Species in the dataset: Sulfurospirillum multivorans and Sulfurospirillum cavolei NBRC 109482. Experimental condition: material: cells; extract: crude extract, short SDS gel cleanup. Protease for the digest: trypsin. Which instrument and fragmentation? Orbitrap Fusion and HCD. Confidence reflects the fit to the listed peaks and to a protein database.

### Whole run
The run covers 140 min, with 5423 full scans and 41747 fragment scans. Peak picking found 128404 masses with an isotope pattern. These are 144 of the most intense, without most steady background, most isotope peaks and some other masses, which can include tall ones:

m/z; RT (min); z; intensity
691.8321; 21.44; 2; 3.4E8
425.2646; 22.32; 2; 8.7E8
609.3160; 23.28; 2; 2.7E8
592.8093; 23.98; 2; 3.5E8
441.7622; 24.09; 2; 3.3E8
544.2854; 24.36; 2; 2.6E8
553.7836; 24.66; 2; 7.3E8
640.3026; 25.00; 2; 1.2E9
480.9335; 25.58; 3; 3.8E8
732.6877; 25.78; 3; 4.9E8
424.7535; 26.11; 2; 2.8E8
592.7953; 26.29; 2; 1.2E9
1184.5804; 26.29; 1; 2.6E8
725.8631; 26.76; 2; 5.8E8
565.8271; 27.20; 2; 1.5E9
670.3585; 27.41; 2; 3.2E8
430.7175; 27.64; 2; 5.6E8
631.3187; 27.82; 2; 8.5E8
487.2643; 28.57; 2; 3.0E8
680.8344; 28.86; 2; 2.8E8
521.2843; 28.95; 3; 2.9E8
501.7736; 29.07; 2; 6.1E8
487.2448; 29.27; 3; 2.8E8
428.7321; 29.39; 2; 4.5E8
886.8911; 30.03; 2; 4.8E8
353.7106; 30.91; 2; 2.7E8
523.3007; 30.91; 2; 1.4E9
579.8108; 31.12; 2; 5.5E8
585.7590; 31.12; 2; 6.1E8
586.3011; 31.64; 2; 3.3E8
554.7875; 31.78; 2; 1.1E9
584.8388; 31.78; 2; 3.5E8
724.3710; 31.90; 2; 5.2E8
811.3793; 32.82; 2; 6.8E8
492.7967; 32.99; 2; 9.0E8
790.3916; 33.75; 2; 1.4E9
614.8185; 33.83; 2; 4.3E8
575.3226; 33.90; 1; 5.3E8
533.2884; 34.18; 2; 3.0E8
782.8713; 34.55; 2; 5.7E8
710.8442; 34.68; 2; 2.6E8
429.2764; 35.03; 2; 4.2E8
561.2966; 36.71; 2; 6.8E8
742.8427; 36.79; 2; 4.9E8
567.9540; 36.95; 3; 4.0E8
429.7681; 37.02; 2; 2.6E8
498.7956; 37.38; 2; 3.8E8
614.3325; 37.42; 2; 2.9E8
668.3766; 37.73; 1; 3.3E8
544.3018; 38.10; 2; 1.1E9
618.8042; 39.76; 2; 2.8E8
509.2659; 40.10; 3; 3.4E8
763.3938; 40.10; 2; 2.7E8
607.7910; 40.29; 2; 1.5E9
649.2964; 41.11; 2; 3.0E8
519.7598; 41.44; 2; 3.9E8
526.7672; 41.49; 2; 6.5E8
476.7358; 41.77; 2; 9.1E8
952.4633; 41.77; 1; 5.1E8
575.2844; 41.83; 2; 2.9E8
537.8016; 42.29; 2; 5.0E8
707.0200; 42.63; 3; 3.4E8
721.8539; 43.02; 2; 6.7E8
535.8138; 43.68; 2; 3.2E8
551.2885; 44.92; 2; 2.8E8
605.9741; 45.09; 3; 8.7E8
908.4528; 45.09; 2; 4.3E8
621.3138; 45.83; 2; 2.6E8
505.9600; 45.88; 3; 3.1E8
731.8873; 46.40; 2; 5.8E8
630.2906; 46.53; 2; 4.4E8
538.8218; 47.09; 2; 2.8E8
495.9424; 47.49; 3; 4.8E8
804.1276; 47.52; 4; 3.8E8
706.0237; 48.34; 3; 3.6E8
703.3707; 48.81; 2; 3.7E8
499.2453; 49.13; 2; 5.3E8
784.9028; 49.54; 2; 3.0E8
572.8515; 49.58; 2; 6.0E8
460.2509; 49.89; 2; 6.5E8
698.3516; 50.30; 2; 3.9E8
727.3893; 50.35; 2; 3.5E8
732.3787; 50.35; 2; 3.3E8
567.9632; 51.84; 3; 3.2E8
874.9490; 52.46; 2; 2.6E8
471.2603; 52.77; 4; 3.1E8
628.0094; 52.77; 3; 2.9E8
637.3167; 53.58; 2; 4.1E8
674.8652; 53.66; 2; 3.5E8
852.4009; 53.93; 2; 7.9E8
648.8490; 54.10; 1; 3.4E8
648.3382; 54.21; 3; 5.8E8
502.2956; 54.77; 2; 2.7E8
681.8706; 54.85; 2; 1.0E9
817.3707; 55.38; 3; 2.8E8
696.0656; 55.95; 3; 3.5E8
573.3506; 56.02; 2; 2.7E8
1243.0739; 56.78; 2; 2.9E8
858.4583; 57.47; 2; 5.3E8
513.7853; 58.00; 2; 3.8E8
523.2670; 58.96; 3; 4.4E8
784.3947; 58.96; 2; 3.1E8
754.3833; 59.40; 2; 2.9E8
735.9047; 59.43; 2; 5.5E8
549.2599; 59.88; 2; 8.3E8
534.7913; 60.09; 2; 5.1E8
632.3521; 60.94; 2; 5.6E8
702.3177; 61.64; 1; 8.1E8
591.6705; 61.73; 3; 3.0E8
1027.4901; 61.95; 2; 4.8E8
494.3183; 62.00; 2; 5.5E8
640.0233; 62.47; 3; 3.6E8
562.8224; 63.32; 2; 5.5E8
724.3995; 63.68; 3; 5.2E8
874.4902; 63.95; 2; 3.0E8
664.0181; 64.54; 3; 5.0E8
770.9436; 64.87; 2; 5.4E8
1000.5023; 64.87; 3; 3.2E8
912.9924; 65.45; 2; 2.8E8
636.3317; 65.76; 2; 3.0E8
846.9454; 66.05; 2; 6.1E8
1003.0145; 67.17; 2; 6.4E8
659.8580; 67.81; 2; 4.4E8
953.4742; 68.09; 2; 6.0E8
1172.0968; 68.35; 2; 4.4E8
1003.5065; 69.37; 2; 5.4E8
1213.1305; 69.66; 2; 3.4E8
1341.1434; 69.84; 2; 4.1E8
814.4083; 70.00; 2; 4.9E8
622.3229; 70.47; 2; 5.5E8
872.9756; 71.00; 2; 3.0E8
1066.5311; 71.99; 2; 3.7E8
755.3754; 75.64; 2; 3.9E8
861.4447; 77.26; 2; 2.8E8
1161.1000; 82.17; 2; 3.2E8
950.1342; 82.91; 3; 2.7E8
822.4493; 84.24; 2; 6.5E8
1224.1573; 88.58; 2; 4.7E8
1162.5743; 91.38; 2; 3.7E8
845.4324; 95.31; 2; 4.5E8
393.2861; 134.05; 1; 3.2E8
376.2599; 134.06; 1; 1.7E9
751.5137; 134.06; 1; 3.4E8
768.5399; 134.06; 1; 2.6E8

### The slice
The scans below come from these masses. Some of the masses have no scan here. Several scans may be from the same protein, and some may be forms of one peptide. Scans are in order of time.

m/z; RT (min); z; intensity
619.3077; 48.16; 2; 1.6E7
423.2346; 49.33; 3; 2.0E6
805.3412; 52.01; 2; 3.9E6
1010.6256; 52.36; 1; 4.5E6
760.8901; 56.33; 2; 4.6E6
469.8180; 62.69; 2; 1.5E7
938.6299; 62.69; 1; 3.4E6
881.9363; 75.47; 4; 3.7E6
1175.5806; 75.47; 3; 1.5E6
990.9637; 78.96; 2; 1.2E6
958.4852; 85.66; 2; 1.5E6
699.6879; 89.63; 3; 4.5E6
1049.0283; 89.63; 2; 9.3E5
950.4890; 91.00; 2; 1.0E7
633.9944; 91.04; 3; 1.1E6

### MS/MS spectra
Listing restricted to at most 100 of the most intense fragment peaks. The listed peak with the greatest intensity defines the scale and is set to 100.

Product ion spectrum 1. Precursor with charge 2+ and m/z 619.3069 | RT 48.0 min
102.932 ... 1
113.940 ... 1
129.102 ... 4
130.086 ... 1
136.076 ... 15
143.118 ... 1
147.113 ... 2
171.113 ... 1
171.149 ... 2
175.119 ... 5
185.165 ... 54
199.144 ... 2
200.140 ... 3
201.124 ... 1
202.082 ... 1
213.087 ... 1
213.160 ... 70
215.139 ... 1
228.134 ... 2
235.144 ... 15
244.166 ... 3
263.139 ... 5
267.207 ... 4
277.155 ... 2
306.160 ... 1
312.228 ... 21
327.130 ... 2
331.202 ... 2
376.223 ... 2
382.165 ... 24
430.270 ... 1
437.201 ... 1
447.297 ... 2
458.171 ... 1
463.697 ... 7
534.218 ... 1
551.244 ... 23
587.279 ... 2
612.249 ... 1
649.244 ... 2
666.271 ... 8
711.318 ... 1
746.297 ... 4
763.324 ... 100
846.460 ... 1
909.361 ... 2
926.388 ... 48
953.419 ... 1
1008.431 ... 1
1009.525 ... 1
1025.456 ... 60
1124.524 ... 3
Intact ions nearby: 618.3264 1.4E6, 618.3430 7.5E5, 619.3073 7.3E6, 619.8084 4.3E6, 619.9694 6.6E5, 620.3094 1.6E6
Assignment: LVVYPDNMMR
Estimated probability: 0.99
Close rivals: none found
Peak labels:
ion	m/z
y6	763.324
b2	213.160
y8	1025.456
a2	185.165
y7	926.388
y6 2+	382.165
y4	551.244
b3	312.228
internal VY-CO	235.144
immonium Y	136.076
y5	666.271
y7 2+	463.697
y1	175.119
internal VY	263.139
y6-NH3	746.297
y9	1124.524
internal VV	199.144
internal VV-CO	171.149
y7-NH3	909.361
internal PDN	327.130
y5-NH3	649.244
internal PD	213.087
internal PDNM	458.171
y3	437.201
y4-NH3	534.218
y2	306.160
y8-NH3	1008.431

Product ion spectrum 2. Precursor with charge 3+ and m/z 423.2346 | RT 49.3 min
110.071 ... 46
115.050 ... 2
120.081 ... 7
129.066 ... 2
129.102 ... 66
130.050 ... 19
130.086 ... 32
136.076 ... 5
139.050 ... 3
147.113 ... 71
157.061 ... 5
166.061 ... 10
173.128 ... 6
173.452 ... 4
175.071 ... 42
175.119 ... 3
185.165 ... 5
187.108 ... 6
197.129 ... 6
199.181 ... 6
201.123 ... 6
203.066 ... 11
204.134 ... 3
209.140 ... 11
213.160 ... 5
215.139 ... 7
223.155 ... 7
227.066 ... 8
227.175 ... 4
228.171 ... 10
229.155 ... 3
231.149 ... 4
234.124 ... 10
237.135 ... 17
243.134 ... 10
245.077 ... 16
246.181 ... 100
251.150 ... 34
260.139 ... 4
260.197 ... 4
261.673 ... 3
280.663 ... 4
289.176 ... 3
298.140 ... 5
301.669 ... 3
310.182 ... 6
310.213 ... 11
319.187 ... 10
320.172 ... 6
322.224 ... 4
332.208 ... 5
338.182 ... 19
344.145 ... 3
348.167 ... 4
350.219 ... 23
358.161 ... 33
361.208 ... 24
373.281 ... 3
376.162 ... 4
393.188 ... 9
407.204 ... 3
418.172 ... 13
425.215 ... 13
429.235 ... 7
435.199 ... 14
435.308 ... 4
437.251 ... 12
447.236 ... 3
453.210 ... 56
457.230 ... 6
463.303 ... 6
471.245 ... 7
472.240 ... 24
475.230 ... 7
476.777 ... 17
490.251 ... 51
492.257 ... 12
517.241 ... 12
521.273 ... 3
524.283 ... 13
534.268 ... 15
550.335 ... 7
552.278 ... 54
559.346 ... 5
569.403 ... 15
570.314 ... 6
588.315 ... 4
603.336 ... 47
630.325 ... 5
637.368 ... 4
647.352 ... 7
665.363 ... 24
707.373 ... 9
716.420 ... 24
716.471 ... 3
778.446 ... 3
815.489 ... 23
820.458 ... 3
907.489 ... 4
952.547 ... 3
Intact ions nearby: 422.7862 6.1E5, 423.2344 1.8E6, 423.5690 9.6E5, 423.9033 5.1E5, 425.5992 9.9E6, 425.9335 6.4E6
Assignment: DSLHVIIEDVK
Estimated probability: 0.99
Close rivals: none found
Peak labels:
ion	m/z
y2	246.181
y1	147.113
y1-H2O	129.102
b4	453.210
b5	552.278
y4	490.251
y5	603.336
immonium H	110.071
a2	175.071
internal LH	251.150
internal IED	358.161
y1-NH3	130.086
b6	665.363
y6	716.420
y3	361.208
y4-H2O	472.240
y7	815.489
internal LHV	350.219
internal SLH	338.182
y8 2+	476.777
internal HV	237.135
internal ED	245.077
b5-H2O	534.268
b4-H2O	435.199
a4	425.215
a5	524.283
internal SLHV	437.251
internal HV-CO	209.140
b2	203.066
internal IE	243.134
y2-H2O	228.171
internal ED-H2O	227.066
internal LH-CO	223.155
internal IE-CO	215.139
b6-H2O	647.352
internal IIED	471.245
internal SL-CO	173.128
internal LHVI	463.303
internal SL	201.123
internal SLH-H2O	320.172
internal II-CO	199.181
internal IEDV	457.230
internal VI	213.160
internal VI-CO	185.165
b3-H2O	298.140
internal II	227.175
a6	637.368
b8	907.489
internal EDV	344.145
b7	778.446
y2-NH3	229.155
y8	952.547

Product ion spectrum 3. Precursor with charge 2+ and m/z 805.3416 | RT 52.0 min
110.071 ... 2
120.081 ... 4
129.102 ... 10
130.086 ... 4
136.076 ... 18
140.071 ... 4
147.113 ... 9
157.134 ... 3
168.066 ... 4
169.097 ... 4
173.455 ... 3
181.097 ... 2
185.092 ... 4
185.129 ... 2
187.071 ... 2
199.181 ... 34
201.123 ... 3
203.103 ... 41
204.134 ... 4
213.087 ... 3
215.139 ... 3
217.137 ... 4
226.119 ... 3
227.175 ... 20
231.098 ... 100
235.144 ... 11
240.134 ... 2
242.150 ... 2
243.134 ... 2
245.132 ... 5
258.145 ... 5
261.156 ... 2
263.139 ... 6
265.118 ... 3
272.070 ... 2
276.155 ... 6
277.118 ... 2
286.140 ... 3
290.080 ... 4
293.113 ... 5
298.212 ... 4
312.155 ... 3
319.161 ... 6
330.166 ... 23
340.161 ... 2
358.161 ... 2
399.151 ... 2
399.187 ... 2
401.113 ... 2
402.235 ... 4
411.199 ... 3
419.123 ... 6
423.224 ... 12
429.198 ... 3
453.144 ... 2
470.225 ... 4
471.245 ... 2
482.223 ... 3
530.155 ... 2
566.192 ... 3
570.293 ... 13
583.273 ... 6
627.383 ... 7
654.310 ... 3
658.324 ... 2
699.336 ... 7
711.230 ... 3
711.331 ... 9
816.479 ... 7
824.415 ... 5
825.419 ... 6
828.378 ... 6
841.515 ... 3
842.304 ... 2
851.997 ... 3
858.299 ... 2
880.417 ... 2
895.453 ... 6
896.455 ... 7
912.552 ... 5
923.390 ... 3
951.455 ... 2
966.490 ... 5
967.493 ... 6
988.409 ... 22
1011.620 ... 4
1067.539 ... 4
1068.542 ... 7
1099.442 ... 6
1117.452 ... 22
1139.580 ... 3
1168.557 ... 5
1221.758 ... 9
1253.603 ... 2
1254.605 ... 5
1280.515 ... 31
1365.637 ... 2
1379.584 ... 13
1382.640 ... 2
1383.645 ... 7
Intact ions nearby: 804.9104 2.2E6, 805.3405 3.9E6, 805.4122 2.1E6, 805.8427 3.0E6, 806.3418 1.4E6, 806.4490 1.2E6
Assignment: TEVYEC[Carbamidomethyl]EEFFEK
Estimated probability: 0.99
Close rivals: none found
Peak labels:
ion	m/z
b2	231.098
a2	203.103
y9	1280.515
b3	330.166
y8	1117.452
y7	988.409
immonium Y	136.076
y4	570.293
y10	1379.584
y3	423.224
internal VY-CO	235.144
y1-H2O	129.102
y1	147.113
y5	699.336
internal EC[Carbamidomethyl]E	419.123
y6	828.378
internal VY	263.139
y2	276.155
y8-H2O	1099.442
internal YE	293.113
y2-H2O	258.145
internal EC[Carbamidomethyl]	290.080
y1-NH3	130.086
immonium F	120.081
internal YE-CO	265.118
b3-H2O	312.155
internal C[Carbamidomethyl]EEF	566.192
b2-H2O	213.087
internal EF	277.118
internal EC[Carbamidomethyl]E-H2O	401.113
internal YEC[Carbamidomethyl]	453.144
internal EC[Carbamidomethyl]-H2O	272.070

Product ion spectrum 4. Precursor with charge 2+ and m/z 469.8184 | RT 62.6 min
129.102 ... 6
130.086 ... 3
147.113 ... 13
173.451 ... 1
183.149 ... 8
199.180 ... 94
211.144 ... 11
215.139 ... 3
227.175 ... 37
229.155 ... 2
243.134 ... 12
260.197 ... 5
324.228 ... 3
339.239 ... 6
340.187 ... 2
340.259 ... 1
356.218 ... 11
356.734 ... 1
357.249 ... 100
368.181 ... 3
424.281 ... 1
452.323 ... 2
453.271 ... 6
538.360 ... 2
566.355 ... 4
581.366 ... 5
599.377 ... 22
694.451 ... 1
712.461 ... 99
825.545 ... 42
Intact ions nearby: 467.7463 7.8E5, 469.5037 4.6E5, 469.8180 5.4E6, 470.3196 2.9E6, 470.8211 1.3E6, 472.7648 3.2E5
Assignment: ILLELPLK
Estimated probability: 0.99
Close rivals: none found
Peak labels:
ion	m/z
y3	357.249
y6	712.461
a2	199.180
y7	825.545
b2	227.175
y5	599.377
y1	147.113
internal LE	243.134
internal LP	211.144
internal LLE	356.218
internal LP-CO	183.149
y3-H2O	339.239
internal LELP	453.271
y1-H2O	129.102
y2	260.197
y5-H2O	581.366
internal LE-CO	215.139
y1-NH3	130.086
internal LPL	324.228
internal ELP	340.187
y4-H2O	452.323
b3	340.259
y6 2+	356.734
y6-H2O	694.451

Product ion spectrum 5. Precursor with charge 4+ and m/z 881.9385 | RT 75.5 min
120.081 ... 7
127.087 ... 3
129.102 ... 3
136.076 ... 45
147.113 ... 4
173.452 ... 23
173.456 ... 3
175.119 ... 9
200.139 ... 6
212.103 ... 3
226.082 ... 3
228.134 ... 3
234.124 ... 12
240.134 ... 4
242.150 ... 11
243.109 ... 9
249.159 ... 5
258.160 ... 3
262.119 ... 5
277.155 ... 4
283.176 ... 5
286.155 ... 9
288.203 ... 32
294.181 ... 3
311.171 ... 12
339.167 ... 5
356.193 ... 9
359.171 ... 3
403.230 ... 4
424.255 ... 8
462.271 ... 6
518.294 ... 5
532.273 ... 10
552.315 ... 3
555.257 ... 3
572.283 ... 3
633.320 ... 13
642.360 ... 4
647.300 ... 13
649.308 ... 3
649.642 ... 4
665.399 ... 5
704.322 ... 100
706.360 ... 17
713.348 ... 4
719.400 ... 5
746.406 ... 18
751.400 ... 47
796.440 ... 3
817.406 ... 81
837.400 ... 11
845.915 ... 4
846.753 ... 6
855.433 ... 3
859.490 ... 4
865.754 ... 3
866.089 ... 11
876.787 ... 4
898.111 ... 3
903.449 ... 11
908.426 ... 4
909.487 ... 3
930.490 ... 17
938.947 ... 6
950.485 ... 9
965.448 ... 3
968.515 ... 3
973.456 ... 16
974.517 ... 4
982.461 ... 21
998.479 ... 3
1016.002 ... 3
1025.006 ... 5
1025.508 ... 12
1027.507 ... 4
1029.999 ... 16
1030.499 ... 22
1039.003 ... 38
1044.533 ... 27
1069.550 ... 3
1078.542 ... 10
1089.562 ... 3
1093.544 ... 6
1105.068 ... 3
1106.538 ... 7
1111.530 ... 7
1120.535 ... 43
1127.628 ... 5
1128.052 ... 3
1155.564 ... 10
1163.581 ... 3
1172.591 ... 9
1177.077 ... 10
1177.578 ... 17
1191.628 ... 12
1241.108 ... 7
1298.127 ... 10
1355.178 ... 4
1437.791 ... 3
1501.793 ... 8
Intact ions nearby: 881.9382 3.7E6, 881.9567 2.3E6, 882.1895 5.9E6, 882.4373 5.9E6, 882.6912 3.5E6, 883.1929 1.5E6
Assignment: VWEDLQHGKPALNSDGESLYLQNLLGDEDLR
Estimated probability: 0.99
Close rivals: none found
Peak labels:
ion	m/z
y6	704.322
y7	817.406
immonium Y	136.076
b20 2+	1120.535
b19 2+	1039.003
y2	288.203
y9	1044.533
b19-NH3 2+	1030.499
b18 2+	982.461
b21 2+ iso1	1177.578
y8	930.490
b18-H2O 2+	973.456
b19-H2O 2+	1029.999
y5	647.300
b24 3+	903.449
b15-NH3 2+	837.400
internal LQ	242.150
b21 2+	1177.077
y4	532.273
b23 2+	1298.127
y10-NH3	1155.564
y1	175.119
b2	286.155
internal LQN	356.193
internal QN	243.109
y10	1172.591
b22 2+	1241.108
b20-H2O 2+	1111.530
internal LN-CO	200.139
b9	1093.544
b17 2+	938.947
internal LYLQ	518.294
internal GKP	283.176
internal LY-CO	249.159
y3	403.230
y9-NH3	1027.507
b7	908.426
b15 2+	845.915
internal LY	277.155
a2	258.160
internal LN	228.134
b23 3+	865.754
b8	965.448
Likely interfering peptide: NFPGGVIQLMPM[Oxidation]PAFK (2+), giving y1 147.113, b2 262.119, y2 294.181, b3 359.171, y4 462.271, b6 572.283, y6 706.360, y8 950.485, y9 1078.542, y10 1191.628, y14 1501.793

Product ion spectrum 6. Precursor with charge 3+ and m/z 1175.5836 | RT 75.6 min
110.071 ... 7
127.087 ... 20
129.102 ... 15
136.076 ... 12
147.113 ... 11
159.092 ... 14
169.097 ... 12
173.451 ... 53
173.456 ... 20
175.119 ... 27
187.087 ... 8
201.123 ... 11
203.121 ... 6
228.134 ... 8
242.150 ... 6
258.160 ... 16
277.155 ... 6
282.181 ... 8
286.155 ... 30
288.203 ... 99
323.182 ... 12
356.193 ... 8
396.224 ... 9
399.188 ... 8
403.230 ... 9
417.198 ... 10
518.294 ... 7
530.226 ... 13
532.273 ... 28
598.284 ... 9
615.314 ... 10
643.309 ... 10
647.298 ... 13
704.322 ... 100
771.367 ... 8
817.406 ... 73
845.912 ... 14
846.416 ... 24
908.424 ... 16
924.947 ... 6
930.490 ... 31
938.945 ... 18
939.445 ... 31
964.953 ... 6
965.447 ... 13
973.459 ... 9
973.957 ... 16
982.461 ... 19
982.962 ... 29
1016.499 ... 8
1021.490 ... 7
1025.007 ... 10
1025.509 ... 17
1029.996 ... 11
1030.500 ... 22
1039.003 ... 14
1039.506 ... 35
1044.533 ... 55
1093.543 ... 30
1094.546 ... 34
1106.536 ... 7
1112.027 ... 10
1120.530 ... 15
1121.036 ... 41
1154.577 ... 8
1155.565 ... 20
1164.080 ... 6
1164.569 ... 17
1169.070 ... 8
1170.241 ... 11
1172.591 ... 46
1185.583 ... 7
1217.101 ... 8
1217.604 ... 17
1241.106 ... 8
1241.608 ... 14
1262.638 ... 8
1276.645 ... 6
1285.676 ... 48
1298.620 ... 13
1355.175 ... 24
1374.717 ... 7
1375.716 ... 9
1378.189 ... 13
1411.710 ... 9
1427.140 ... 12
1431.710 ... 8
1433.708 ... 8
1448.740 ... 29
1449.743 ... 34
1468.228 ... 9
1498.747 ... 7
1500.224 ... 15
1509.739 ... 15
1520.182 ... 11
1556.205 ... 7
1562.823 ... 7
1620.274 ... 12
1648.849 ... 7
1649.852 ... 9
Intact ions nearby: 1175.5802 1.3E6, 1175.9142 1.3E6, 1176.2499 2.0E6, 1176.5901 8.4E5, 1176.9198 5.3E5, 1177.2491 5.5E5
The same neutral mass as scan 5, at another charge and at about the same time. The peaks in common include scan 5's y3, y4, y5, y6, y7, y8, y9 and y10.
Assignment: VWEDLQHGKPALNSDGESLYLQNLLGDEDLR
Estimated probability: 0.99
Close rivals: none found
Peak labels:
ion	m/z
y6	704.322
y2	288.203
y7	817.406
y9	1044.533
y11	1285.676
y10	1172.591
b19 2+ iso1	1039.506
y12 iso1	1449.743
b9 iso1	1094.546
b17 2+ iso1	939.445
y8	930.490
b9	1093.543
b2	286.155
b18 2+ iso1	982.962
y12	1448.740
y4	532.273
y1	175.119
b15 2+ iso1	846.416
b19-H2O 2+ iso1	1030.500
y10-NH3	1155.565
b18 2+	982.461
b17 2+	938.945
b18-NH3 2+	973.957
a2	258.160
b7	908.424
b20 2+	1120.530
b19 2+	1039.003
b22 2+ iso1	1241.608
immonium W	159.092
b15 2+	845.912
y5	647.298
b4	530.226
b8	965.447
immonium Y	136.076
internal HGK	323.182
internal PA	169.097
b19-H2O 2+	1029.996
internal SL	201.123
b20-NH3 2+	1112.027
a5	615.314
b5	643.309
internal PALNSD	598.284
b18-H2O 2+	973.459
y3	403.230
b12 iso1	1375.716
y14 iso1	1649.852
internal PALN	396.224
b22 2+	1241.106
b6	771.367
internal LN	228.134
y10-H2O	1154.577
internal LQN	356.193
y12-NH3	1431.710
internal PAL	282.181
immonium H	110.071
b12	1374.717
y14	1648.849
internal LYLQ	518.294
internal LQ	242.150
internal LY	277.155

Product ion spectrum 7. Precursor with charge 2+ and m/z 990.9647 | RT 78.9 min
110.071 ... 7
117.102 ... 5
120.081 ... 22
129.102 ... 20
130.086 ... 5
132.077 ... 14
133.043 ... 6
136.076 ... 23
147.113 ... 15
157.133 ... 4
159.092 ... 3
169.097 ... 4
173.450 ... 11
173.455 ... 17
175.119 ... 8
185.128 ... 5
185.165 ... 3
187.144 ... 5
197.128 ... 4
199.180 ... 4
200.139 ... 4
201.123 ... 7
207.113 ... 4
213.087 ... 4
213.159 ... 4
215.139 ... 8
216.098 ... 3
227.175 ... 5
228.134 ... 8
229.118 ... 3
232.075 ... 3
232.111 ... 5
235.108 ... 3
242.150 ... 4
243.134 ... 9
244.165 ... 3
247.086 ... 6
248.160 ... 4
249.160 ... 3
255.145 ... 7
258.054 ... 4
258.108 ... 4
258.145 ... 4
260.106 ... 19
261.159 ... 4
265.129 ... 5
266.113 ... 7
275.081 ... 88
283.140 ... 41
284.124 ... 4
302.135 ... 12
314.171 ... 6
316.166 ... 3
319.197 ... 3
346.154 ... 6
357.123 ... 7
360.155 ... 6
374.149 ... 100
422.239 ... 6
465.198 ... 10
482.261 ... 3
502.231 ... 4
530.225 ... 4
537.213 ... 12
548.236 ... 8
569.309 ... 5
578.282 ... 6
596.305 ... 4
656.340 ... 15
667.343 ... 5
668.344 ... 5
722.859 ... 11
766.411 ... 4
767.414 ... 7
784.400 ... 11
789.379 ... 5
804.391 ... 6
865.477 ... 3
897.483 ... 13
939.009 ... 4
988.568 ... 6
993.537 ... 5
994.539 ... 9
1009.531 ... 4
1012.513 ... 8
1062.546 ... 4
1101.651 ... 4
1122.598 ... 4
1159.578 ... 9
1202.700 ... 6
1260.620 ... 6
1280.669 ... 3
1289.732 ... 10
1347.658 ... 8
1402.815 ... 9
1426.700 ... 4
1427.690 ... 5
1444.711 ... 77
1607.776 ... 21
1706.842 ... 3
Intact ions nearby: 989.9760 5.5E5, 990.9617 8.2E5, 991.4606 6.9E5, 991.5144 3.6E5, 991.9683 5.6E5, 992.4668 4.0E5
Assignment: NC[Carbamidomethyl]VYPSTFDIQSFFQK
Estimated probability: 0.99
Close rivals: none found
Peak labels:
ion	m/z
b3	374.149
b2	275.081
y12	1444.711
immonium Y	136.076
immonium F	120.081
y13	1607.776
y1-H2O	129.102
internal C[Carbamidomethyl]V	260.106
y1	147.113
y5	656.340
y7	897.483
b4	537.213
y12 2+	722.859
y6	784.400
y9	1159.578
y8	1012.513
y11	1347.658
internal PSTFD	548.236
internal DI-CO	201.123
b3-NH3	357.123
y3	422.239
y10	1260.620
a3	346.154
a2	247.086
y13 2+	804.391
immonium C(cam)	133.043
y1-NH3	130.086
y4	569.309
internal C[Carbamidomethyl]V-CO	232.111
y12-NH3	1427.690
internal SF-CO	207.113
y12-H2O	1426.700
y2-NH3	258.145
b2-NH3	258.054
internal IQ	242.150
internal SF	235.108
internal QS	216.098
internal DI	229.118
y14	1706.842

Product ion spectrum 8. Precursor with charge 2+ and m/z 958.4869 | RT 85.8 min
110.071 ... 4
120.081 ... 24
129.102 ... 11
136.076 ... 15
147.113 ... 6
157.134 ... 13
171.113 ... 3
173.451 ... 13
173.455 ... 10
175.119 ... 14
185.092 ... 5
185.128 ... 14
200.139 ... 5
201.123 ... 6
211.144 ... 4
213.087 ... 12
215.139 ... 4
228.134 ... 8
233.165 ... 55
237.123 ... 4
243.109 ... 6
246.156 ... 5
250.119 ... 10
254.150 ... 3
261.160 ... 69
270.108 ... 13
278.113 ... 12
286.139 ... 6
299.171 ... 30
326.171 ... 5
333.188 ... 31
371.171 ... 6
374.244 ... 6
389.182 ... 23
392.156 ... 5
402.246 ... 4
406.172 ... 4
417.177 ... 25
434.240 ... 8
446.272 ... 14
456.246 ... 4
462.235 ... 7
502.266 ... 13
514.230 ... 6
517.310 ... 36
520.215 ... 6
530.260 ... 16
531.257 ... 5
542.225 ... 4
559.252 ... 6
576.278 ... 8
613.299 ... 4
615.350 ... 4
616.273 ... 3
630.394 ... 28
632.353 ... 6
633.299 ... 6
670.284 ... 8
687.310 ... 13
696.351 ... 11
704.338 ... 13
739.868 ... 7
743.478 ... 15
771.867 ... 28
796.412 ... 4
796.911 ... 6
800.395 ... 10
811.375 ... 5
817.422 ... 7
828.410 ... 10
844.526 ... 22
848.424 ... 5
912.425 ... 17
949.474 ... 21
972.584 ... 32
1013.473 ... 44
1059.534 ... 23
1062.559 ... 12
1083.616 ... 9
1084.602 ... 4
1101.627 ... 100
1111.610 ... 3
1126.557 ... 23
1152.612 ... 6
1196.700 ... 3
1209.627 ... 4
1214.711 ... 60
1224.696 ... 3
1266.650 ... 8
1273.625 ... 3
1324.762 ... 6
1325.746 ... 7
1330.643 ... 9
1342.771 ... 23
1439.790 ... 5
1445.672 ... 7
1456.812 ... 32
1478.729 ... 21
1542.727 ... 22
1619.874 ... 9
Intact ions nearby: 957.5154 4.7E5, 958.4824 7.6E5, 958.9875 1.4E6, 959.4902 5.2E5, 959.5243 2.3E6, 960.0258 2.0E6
Assignment: FILPDGFITTDFM[Oxidation]LNR
Estimated probability: 0.99
Close rivals: none found
Peak labels:
ion	m/z
b2	261.160
a2	233.165
y8	1013.473
y13 2+	771.867
internal PDGF	417.177
immonium F	120.081
y9	1126.557
y13	1542.727
y13-CH4SO	1478.729
prec-H2O 2+	949.474
y7	912.425
internal PDGFI	530.260
y1	175.119
internal PDG	270.108
y9-CH4SO	1062.559
y5	696.351
y14 2+	828.410
y11	1330.643
y11-CH4SO	1266.650
y13-CH4SO 2+	739.868
y12	1445.672
y5-CH4SO	632.353
b3	374.244
y14-CH4SO 2+ iso1	796.911
y7-CH4SO	848.424
y6	811.375
internal LPD	326.171
y14-CH4SO 2+	796.412
y10-CH4SO	1209.627
y3	402.246
y10	1273.625

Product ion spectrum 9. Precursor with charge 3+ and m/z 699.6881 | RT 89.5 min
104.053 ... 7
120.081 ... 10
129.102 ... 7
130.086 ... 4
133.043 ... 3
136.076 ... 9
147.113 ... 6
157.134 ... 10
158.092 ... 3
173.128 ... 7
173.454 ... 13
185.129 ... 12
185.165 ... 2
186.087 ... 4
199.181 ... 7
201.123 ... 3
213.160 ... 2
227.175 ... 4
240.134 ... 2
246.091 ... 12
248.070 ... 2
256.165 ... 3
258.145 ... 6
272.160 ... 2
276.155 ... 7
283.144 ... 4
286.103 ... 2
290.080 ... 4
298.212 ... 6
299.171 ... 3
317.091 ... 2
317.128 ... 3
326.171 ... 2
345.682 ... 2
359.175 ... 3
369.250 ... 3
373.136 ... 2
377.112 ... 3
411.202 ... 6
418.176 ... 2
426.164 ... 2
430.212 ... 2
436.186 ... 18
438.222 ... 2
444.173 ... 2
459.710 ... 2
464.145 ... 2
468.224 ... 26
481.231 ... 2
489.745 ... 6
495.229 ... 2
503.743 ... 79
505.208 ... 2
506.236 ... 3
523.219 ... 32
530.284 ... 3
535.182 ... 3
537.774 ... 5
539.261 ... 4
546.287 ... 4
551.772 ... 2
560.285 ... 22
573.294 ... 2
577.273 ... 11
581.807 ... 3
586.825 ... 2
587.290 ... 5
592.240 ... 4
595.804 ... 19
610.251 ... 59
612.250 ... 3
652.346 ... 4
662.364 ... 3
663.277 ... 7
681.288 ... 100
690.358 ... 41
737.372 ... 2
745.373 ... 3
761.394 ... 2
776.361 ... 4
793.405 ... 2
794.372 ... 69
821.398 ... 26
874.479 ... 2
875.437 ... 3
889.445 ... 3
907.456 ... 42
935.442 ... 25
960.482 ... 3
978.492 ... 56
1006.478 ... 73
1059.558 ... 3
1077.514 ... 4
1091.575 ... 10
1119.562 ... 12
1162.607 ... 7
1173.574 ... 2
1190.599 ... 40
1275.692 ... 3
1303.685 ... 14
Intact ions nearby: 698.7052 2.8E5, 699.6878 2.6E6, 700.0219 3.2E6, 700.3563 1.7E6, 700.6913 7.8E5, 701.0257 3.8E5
Assignment: DRYAALMNALALLASSC[Carbamidomethyl]EK
Estimated probability: 0.99
Close rivals: none found
Peak labels:
ion	m/z
y6	681.288
b9 2+	503.743
b9	1006.478
y7	794.372
y5	610.251
y9	978.492
y8	907.456
b6	690.358
b11	1190.599
y4	523.219
b7	821.398
b8 2+	468.224
b8	935.442
b10 2+	560.285
b11 2+	595.804
y3	436.186
b12	1303.685
internal MN	246.091
b10	1119.562
internal AL	185.129
b5	577.273
y10	1091.575
internal AL-CO	157.134
immonium Y	136.076
y6-H2O	663.277
internal LL-CO	199.181
y11	1162.607
immonium M	104.053
y2	276.155
y1-H2O	129.102
b7 2+	411.202
y1	147.113
y2-H2O	258.145
internal LAL	298.212
y9 2+	489.745
y10-NH3 2+	537.774
b11-NH3 2+	587.290
y10 2+	546.287
internal LL	227.175
b12 2+	652.346
internal NA	186.087
internal C[Carbamidomethyl]E	290.080
y5-H2O	592.240
y7-H2O	776.361
y1-NH3	130.086
y11 2+	581.807
internal MNA	317.128
internal LMN	359.175
internal NA-CO	158.092
internal SC[Carbamidomethyl]E	377.112
internal AAL	256.165
y8-H2O	889.445
b4	506.236
a6	662.364
immonium C(cam)	133.043
internal NAL	299.171
y9-H2O	960.482
internal ALAL	369.250
a12	1275.692
b9-NH3 2+	495.229
internal SSC[Carbamidomethyl]E	464.145
internal SC[Carbamidomethyl]	248.070
y4-H2O	505.208
a7	793.405
b11-NH3	1173.574
b8-NH3 2+	459.710
internal LAS	272.160
b3-NH3	418.176
b6 2+	345.682
internal ALMN	430.212
b10-NH3 2+	551.772
y11-NH3 2+	573.294

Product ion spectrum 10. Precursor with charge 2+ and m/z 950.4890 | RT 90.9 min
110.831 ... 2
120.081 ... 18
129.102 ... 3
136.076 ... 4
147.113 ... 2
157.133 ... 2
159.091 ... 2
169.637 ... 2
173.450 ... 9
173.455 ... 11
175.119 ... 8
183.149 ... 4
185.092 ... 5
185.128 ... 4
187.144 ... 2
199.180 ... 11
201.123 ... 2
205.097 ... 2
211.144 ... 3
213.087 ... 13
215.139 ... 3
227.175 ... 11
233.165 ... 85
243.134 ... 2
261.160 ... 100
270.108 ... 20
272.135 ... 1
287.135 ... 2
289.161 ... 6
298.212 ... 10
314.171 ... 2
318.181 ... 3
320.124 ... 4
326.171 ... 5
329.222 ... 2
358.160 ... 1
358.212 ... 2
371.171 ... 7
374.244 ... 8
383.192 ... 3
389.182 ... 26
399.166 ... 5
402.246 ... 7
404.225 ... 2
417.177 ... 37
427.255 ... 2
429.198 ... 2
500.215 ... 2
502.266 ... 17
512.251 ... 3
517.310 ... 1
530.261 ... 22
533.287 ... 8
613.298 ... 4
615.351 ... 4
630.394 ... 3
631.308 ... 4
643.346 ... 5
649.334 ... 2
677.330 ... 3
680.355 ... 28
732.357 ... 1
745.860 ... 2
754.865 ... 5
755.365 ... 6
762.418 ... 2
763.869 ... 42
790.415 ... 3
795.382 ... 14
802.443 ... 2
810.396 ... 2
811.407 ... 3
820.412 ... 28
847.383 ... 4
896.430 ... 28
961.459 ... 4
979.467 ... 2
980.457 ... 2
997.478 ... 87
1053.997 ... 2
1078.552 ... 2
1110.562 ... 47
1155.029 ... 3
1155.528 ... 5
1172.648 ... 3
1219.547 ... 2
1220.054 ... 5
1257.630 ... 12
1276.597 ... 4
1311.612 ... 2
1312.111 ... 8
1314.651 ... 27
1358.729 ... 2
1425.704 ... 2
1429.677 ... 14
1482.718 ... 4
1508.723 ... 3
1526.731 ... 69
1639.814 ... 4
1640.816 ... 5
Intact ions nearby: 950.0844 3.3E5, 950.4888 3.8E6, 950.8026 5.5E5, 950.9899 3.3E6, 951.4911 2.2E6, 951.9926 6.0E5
Compared with scan 8, this peptide measures about 16.00 Da lighter. Shared peaks include that scan's b2, b3, y1 and y3. Moved by the same mass: that scan's y5 to 680.355, y6 to 795.382, y7 to 896.430, y8 to 997.478, y9 to 1110.562.
Assignment: FILPDGFITTDFMLNR
Estimated probability: 0.99
Close rivals: none found
Peak labels:
ion	m/z
b2	261.160
y8	997.478
a2	233.165
y13	1526.731
y9	1110.562
y13 2+	763.869
internal PDGF	417.177
y14 2+	820.412
y7	896.430
y5	680.355
y11	1314.651
internal PDGFI	530.261
internal PDG	270.108
immonium F	120.081
y6	795.382
y12	1429.677
internal PD	213.087
y10	1257.630
y1	175.119
y4	533.287
b3	374.244
y3	402.246
y13-H2O 2+ iso1	755.365
y2	289.161
y13-H2O 2+	754.865
internal PD-CO	185.092
internal LPD	326.171
y14 iso1	1640.816
b6	643.346
internal PDGFIT	631.308
internal DGF	320.124
a6	615.351
y14	1639.814
internal LP-CO	183.149
internal LPDG	383.192
b7	790.415
internal LP	211.144
internal IT	215.139
y14-H2O 2+	811.407
y13-H2O	1508.723
internal GFI	318.181
y8-NH3	980.457
a7	762.418
y8-H2O	979.467
internal GF	205.097
internal IT-CO	187.144
y2-NH3	272.135
Likely interfering peptide: ILALESDWSVDHGPYSEFGDLLTQR (3+), giving b2 227.175, b3 298.212, y3 404.225, y4 517.310, y5 630.394, y7 802.443, y9 1078.552, y12 1425.704, y13 1482.718

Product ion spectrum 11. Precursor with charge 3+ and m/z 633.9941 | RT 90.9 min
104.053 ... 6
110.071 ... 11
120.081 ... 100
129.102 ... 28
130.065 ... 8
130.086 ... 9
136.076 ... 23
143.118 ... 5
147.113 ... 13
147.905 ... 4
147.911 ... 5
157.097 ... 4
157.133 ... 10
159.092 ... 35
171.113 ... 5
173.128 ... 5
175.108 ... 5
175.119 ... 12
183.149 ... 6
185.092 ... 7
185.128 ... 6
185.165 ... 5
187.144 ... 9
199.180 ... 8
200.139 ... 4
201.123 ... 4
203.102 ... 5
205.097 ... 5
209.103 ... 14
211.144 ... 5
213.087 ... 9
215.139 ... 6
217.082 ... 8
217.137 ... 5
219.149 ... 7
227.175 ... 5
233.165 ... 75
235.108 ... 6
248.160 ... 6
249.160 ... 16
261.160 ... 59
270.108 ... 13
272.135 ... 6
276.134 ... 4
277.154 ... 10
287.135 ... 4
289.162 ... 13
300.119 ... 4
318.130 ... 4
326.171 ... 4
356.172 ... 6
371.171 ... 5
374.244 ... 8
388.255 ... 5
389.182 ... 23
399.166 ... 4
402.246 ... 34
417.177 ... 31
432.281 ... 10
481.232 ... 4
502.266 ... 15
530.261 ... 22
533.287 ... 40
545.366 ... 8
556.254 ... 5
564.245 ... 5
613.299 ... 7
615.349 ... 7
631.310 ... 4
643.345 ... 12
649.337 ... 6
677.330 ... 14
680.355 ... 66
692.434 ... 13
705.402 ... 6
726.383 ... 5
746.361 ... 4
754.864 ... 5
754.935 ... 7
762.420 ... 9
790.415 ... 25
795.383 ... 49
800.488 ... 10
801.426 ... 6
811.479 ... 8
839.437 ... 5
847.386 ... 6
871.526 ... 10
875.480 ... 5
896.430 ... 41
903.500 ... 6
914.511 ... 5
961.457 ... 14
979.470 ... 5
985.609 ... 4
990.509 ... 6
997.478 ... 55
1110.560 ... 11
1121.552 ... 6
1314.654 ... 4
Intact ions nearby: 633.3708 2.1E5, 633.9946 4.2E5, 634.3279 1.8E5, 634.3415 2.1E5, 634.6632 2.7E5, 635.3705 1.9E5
Same neutral mass as scan 10, in a different charge state and at about the same time. The peaks in common include that scan's y3, y4, y5, y6, y7, y8, y9 and y11.
Assignment: FILPDGFITTDFMLNR
Estimated probability: 0.99
Close rivals: none found
Peak labels:
ion	m/z
immonium F	120.081
a2	233.165
y5	680.355
b2	261.160
y8	997.478
y6	795.383
y7	896.430
y4	533.287
y3	402.246
internal PDGF	417.177
b7	790.415
internal PDGFI	530.261
y2	289.162
internal PDG	270.108
y1	175.119
b6	643.345
y9	1110.560
a7	762.420
internal PD	213.087
internal IT-CO	187.144
b3	374.244
internal TD	217.082
internal IL-CO	199.180
a6	615.349
internal PD-CO	185.092
y2-NH3	272.135
internal LP-CO	183.149
internal IT	215.139
immonium M	104.053
b8	903.500
internal TT-CO	175.108
internal GF	205.097
internal IL	227.175
y8-H2O	979.470
internal LP	211.144
internal TT	203.102
y13-H2O 2+	754.864
internal TTD	318.130
internal TTD-H2O	300.119
internal PDGFIT	631.310
internal LPD	326.171
y11	1314.654

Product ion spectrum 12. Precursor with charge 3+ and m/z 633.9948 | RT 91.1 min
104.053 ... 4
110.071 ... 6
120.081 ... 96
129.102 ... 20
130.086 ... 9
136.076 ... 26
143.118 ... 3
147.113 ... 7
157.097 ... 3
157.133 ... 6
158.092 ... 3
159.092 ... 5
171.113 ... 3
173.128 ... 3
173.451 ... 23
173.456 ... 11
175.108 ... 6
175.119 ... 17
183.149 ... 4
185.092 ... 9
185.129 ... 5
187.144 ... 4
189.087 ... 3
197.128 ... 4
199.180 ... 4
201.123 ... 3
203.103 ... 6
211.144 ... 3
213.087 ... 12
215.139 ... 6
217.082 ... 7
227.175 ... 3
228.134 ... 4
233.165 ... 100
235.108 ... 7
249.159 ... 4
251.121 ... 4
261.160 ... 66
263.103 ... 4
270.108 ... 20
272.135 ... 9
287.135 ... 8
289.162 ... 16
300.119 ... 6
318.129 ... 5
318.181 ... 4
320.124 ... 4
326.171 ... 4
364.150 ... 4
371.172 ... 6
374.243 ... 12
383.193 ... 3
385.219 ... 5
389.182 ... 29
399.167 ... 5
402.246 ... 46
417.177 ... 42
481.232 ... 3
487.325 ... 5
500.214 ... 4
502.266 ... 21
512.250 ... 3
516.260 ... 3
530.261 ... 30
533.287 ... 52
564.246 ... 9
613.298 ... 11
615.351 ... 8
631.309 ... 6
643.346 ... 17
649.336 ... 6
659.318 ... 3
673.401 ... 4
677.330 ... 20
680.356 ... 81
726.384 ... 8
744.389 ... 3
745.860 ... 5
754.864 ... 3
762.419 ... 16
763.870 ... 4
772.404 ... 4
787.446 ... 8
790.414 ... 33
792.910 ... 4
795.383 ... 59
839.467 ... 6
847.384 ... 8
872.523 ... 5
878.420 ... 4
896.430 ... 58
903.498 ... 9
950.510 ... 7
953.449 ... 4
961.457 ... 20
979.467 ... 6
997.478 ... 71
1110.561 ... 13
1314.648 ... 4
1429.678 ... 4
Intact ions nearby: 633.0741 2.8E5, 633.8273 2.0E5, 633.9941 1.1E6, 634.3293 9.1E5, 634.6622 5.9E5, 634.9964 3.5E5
The same neutral mass as scan 10, at another charge and at about the same time. The peaks in common include scan 10's y5, y6, y7, y8, y9, y11, y12 and y13 2+.
Assignment: FILPDGFITTDFMLNR
Estimated probability: 0.99
Close rivals: none found
Peak labels:
ion	m/z
a2	233.165
immonium F	120.081
y5	680.356
y8	997.478
b2	261.160
y6	795.383
y7	896.430
y4	533.287
y3	402.246
internal PDGF	417.177
b7	790.414
internal PDGFI	530.261
internal PDG	270.108
b6	643.346
y1	175.119
y2	289.162
a7	762.419
y9	1110.561
b3	374.243
internal PD	213.087
b8	903.498
internal PD-CO	185.092
y2-NH3	272.135
a6	615.351
internal DF-CO	235.108
internal TD	217.082
internal TT-CO	175.108
internal PDGFIT	631.309
internal TTD-H2O	300.119
internal TT	203.103
internal IT	215.139
y8-H2O	979.467
y3-NH3	385.219
internal TTD	318.129
internal LN	228.134
y11	1314.648
internal IT-CO	187.144
y7-H2O	878.420
internal LPD	326.171
y13 2+	763.870
internal GFI	318.181
internal IL-CO	199.180
internal DGF	320.124
internal DF	263.103
b7-H2O	772.404
internal TDF	364.150
y12	1429.678
internal IT-H2O	197.128
immonium M	104.053
internal LP-CO	183.149
internal LP	211.144
internal LPDG	383.193
y4-NH3	516.260
y13-H2O 2+	754.864
internal IL	227.175
y1-NH3	158.092
internal TD-CO	189.087

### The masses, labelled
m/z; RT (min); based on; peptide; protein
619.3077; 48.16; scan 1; LVVYPDNMMR; purB1
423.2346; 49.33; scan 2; DSLHVIIEDVK; purB1
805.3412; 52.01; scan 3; TEVYEC[Carbamidomethyl]EEFFEK; purB1
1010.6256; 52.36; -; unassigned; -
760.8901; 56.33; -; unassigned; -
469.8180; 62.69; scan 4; ILLELPLK; purB1
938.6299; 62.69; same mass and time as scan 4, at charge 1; ILLELPLK; purB1
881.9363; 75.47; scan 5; VWEDLQHGKPALNSDGESLYLQNLLGDEDLR; purB1
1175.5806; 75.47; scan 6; VWEDLQHGKPALNSDGESLYLQNLLGDEDLR; purB1
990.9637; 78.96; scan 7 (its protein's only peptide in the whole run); NC[Carbamidomethyl]VYPSTFDIQSFFQK; Alpha/beta hydrolase (A0AA86ALM6) (rests on one peptide)
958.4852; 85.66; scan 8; FILPDGFITTDFM[Oxidation]LNR; purB1
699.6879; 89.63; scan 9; DRYAALMNALALLASSC[Carbamidomethyl]EK; purB1
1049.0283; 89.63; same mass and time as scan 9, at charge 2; DRYAALMNALALLASSC[Carbamidomethyl]EK; purB1
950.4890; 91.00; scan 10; FILPDGFITTDFMLNR; purB1
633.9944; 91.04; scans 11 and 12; FILPDGFITTDFMLNR; purB1

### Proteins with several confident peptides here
- Scans 1, 2, 3, 4, 5, 6, 8, 9, 10, 11 and 12: 7 peptides of Adenylosuccinate lyase (purB1, A0AA86DWY9). These scans cover residues 108-118, 217-235, 246-257, 311-326, 334-343, 357-364 and 382-412 of its 442 residues.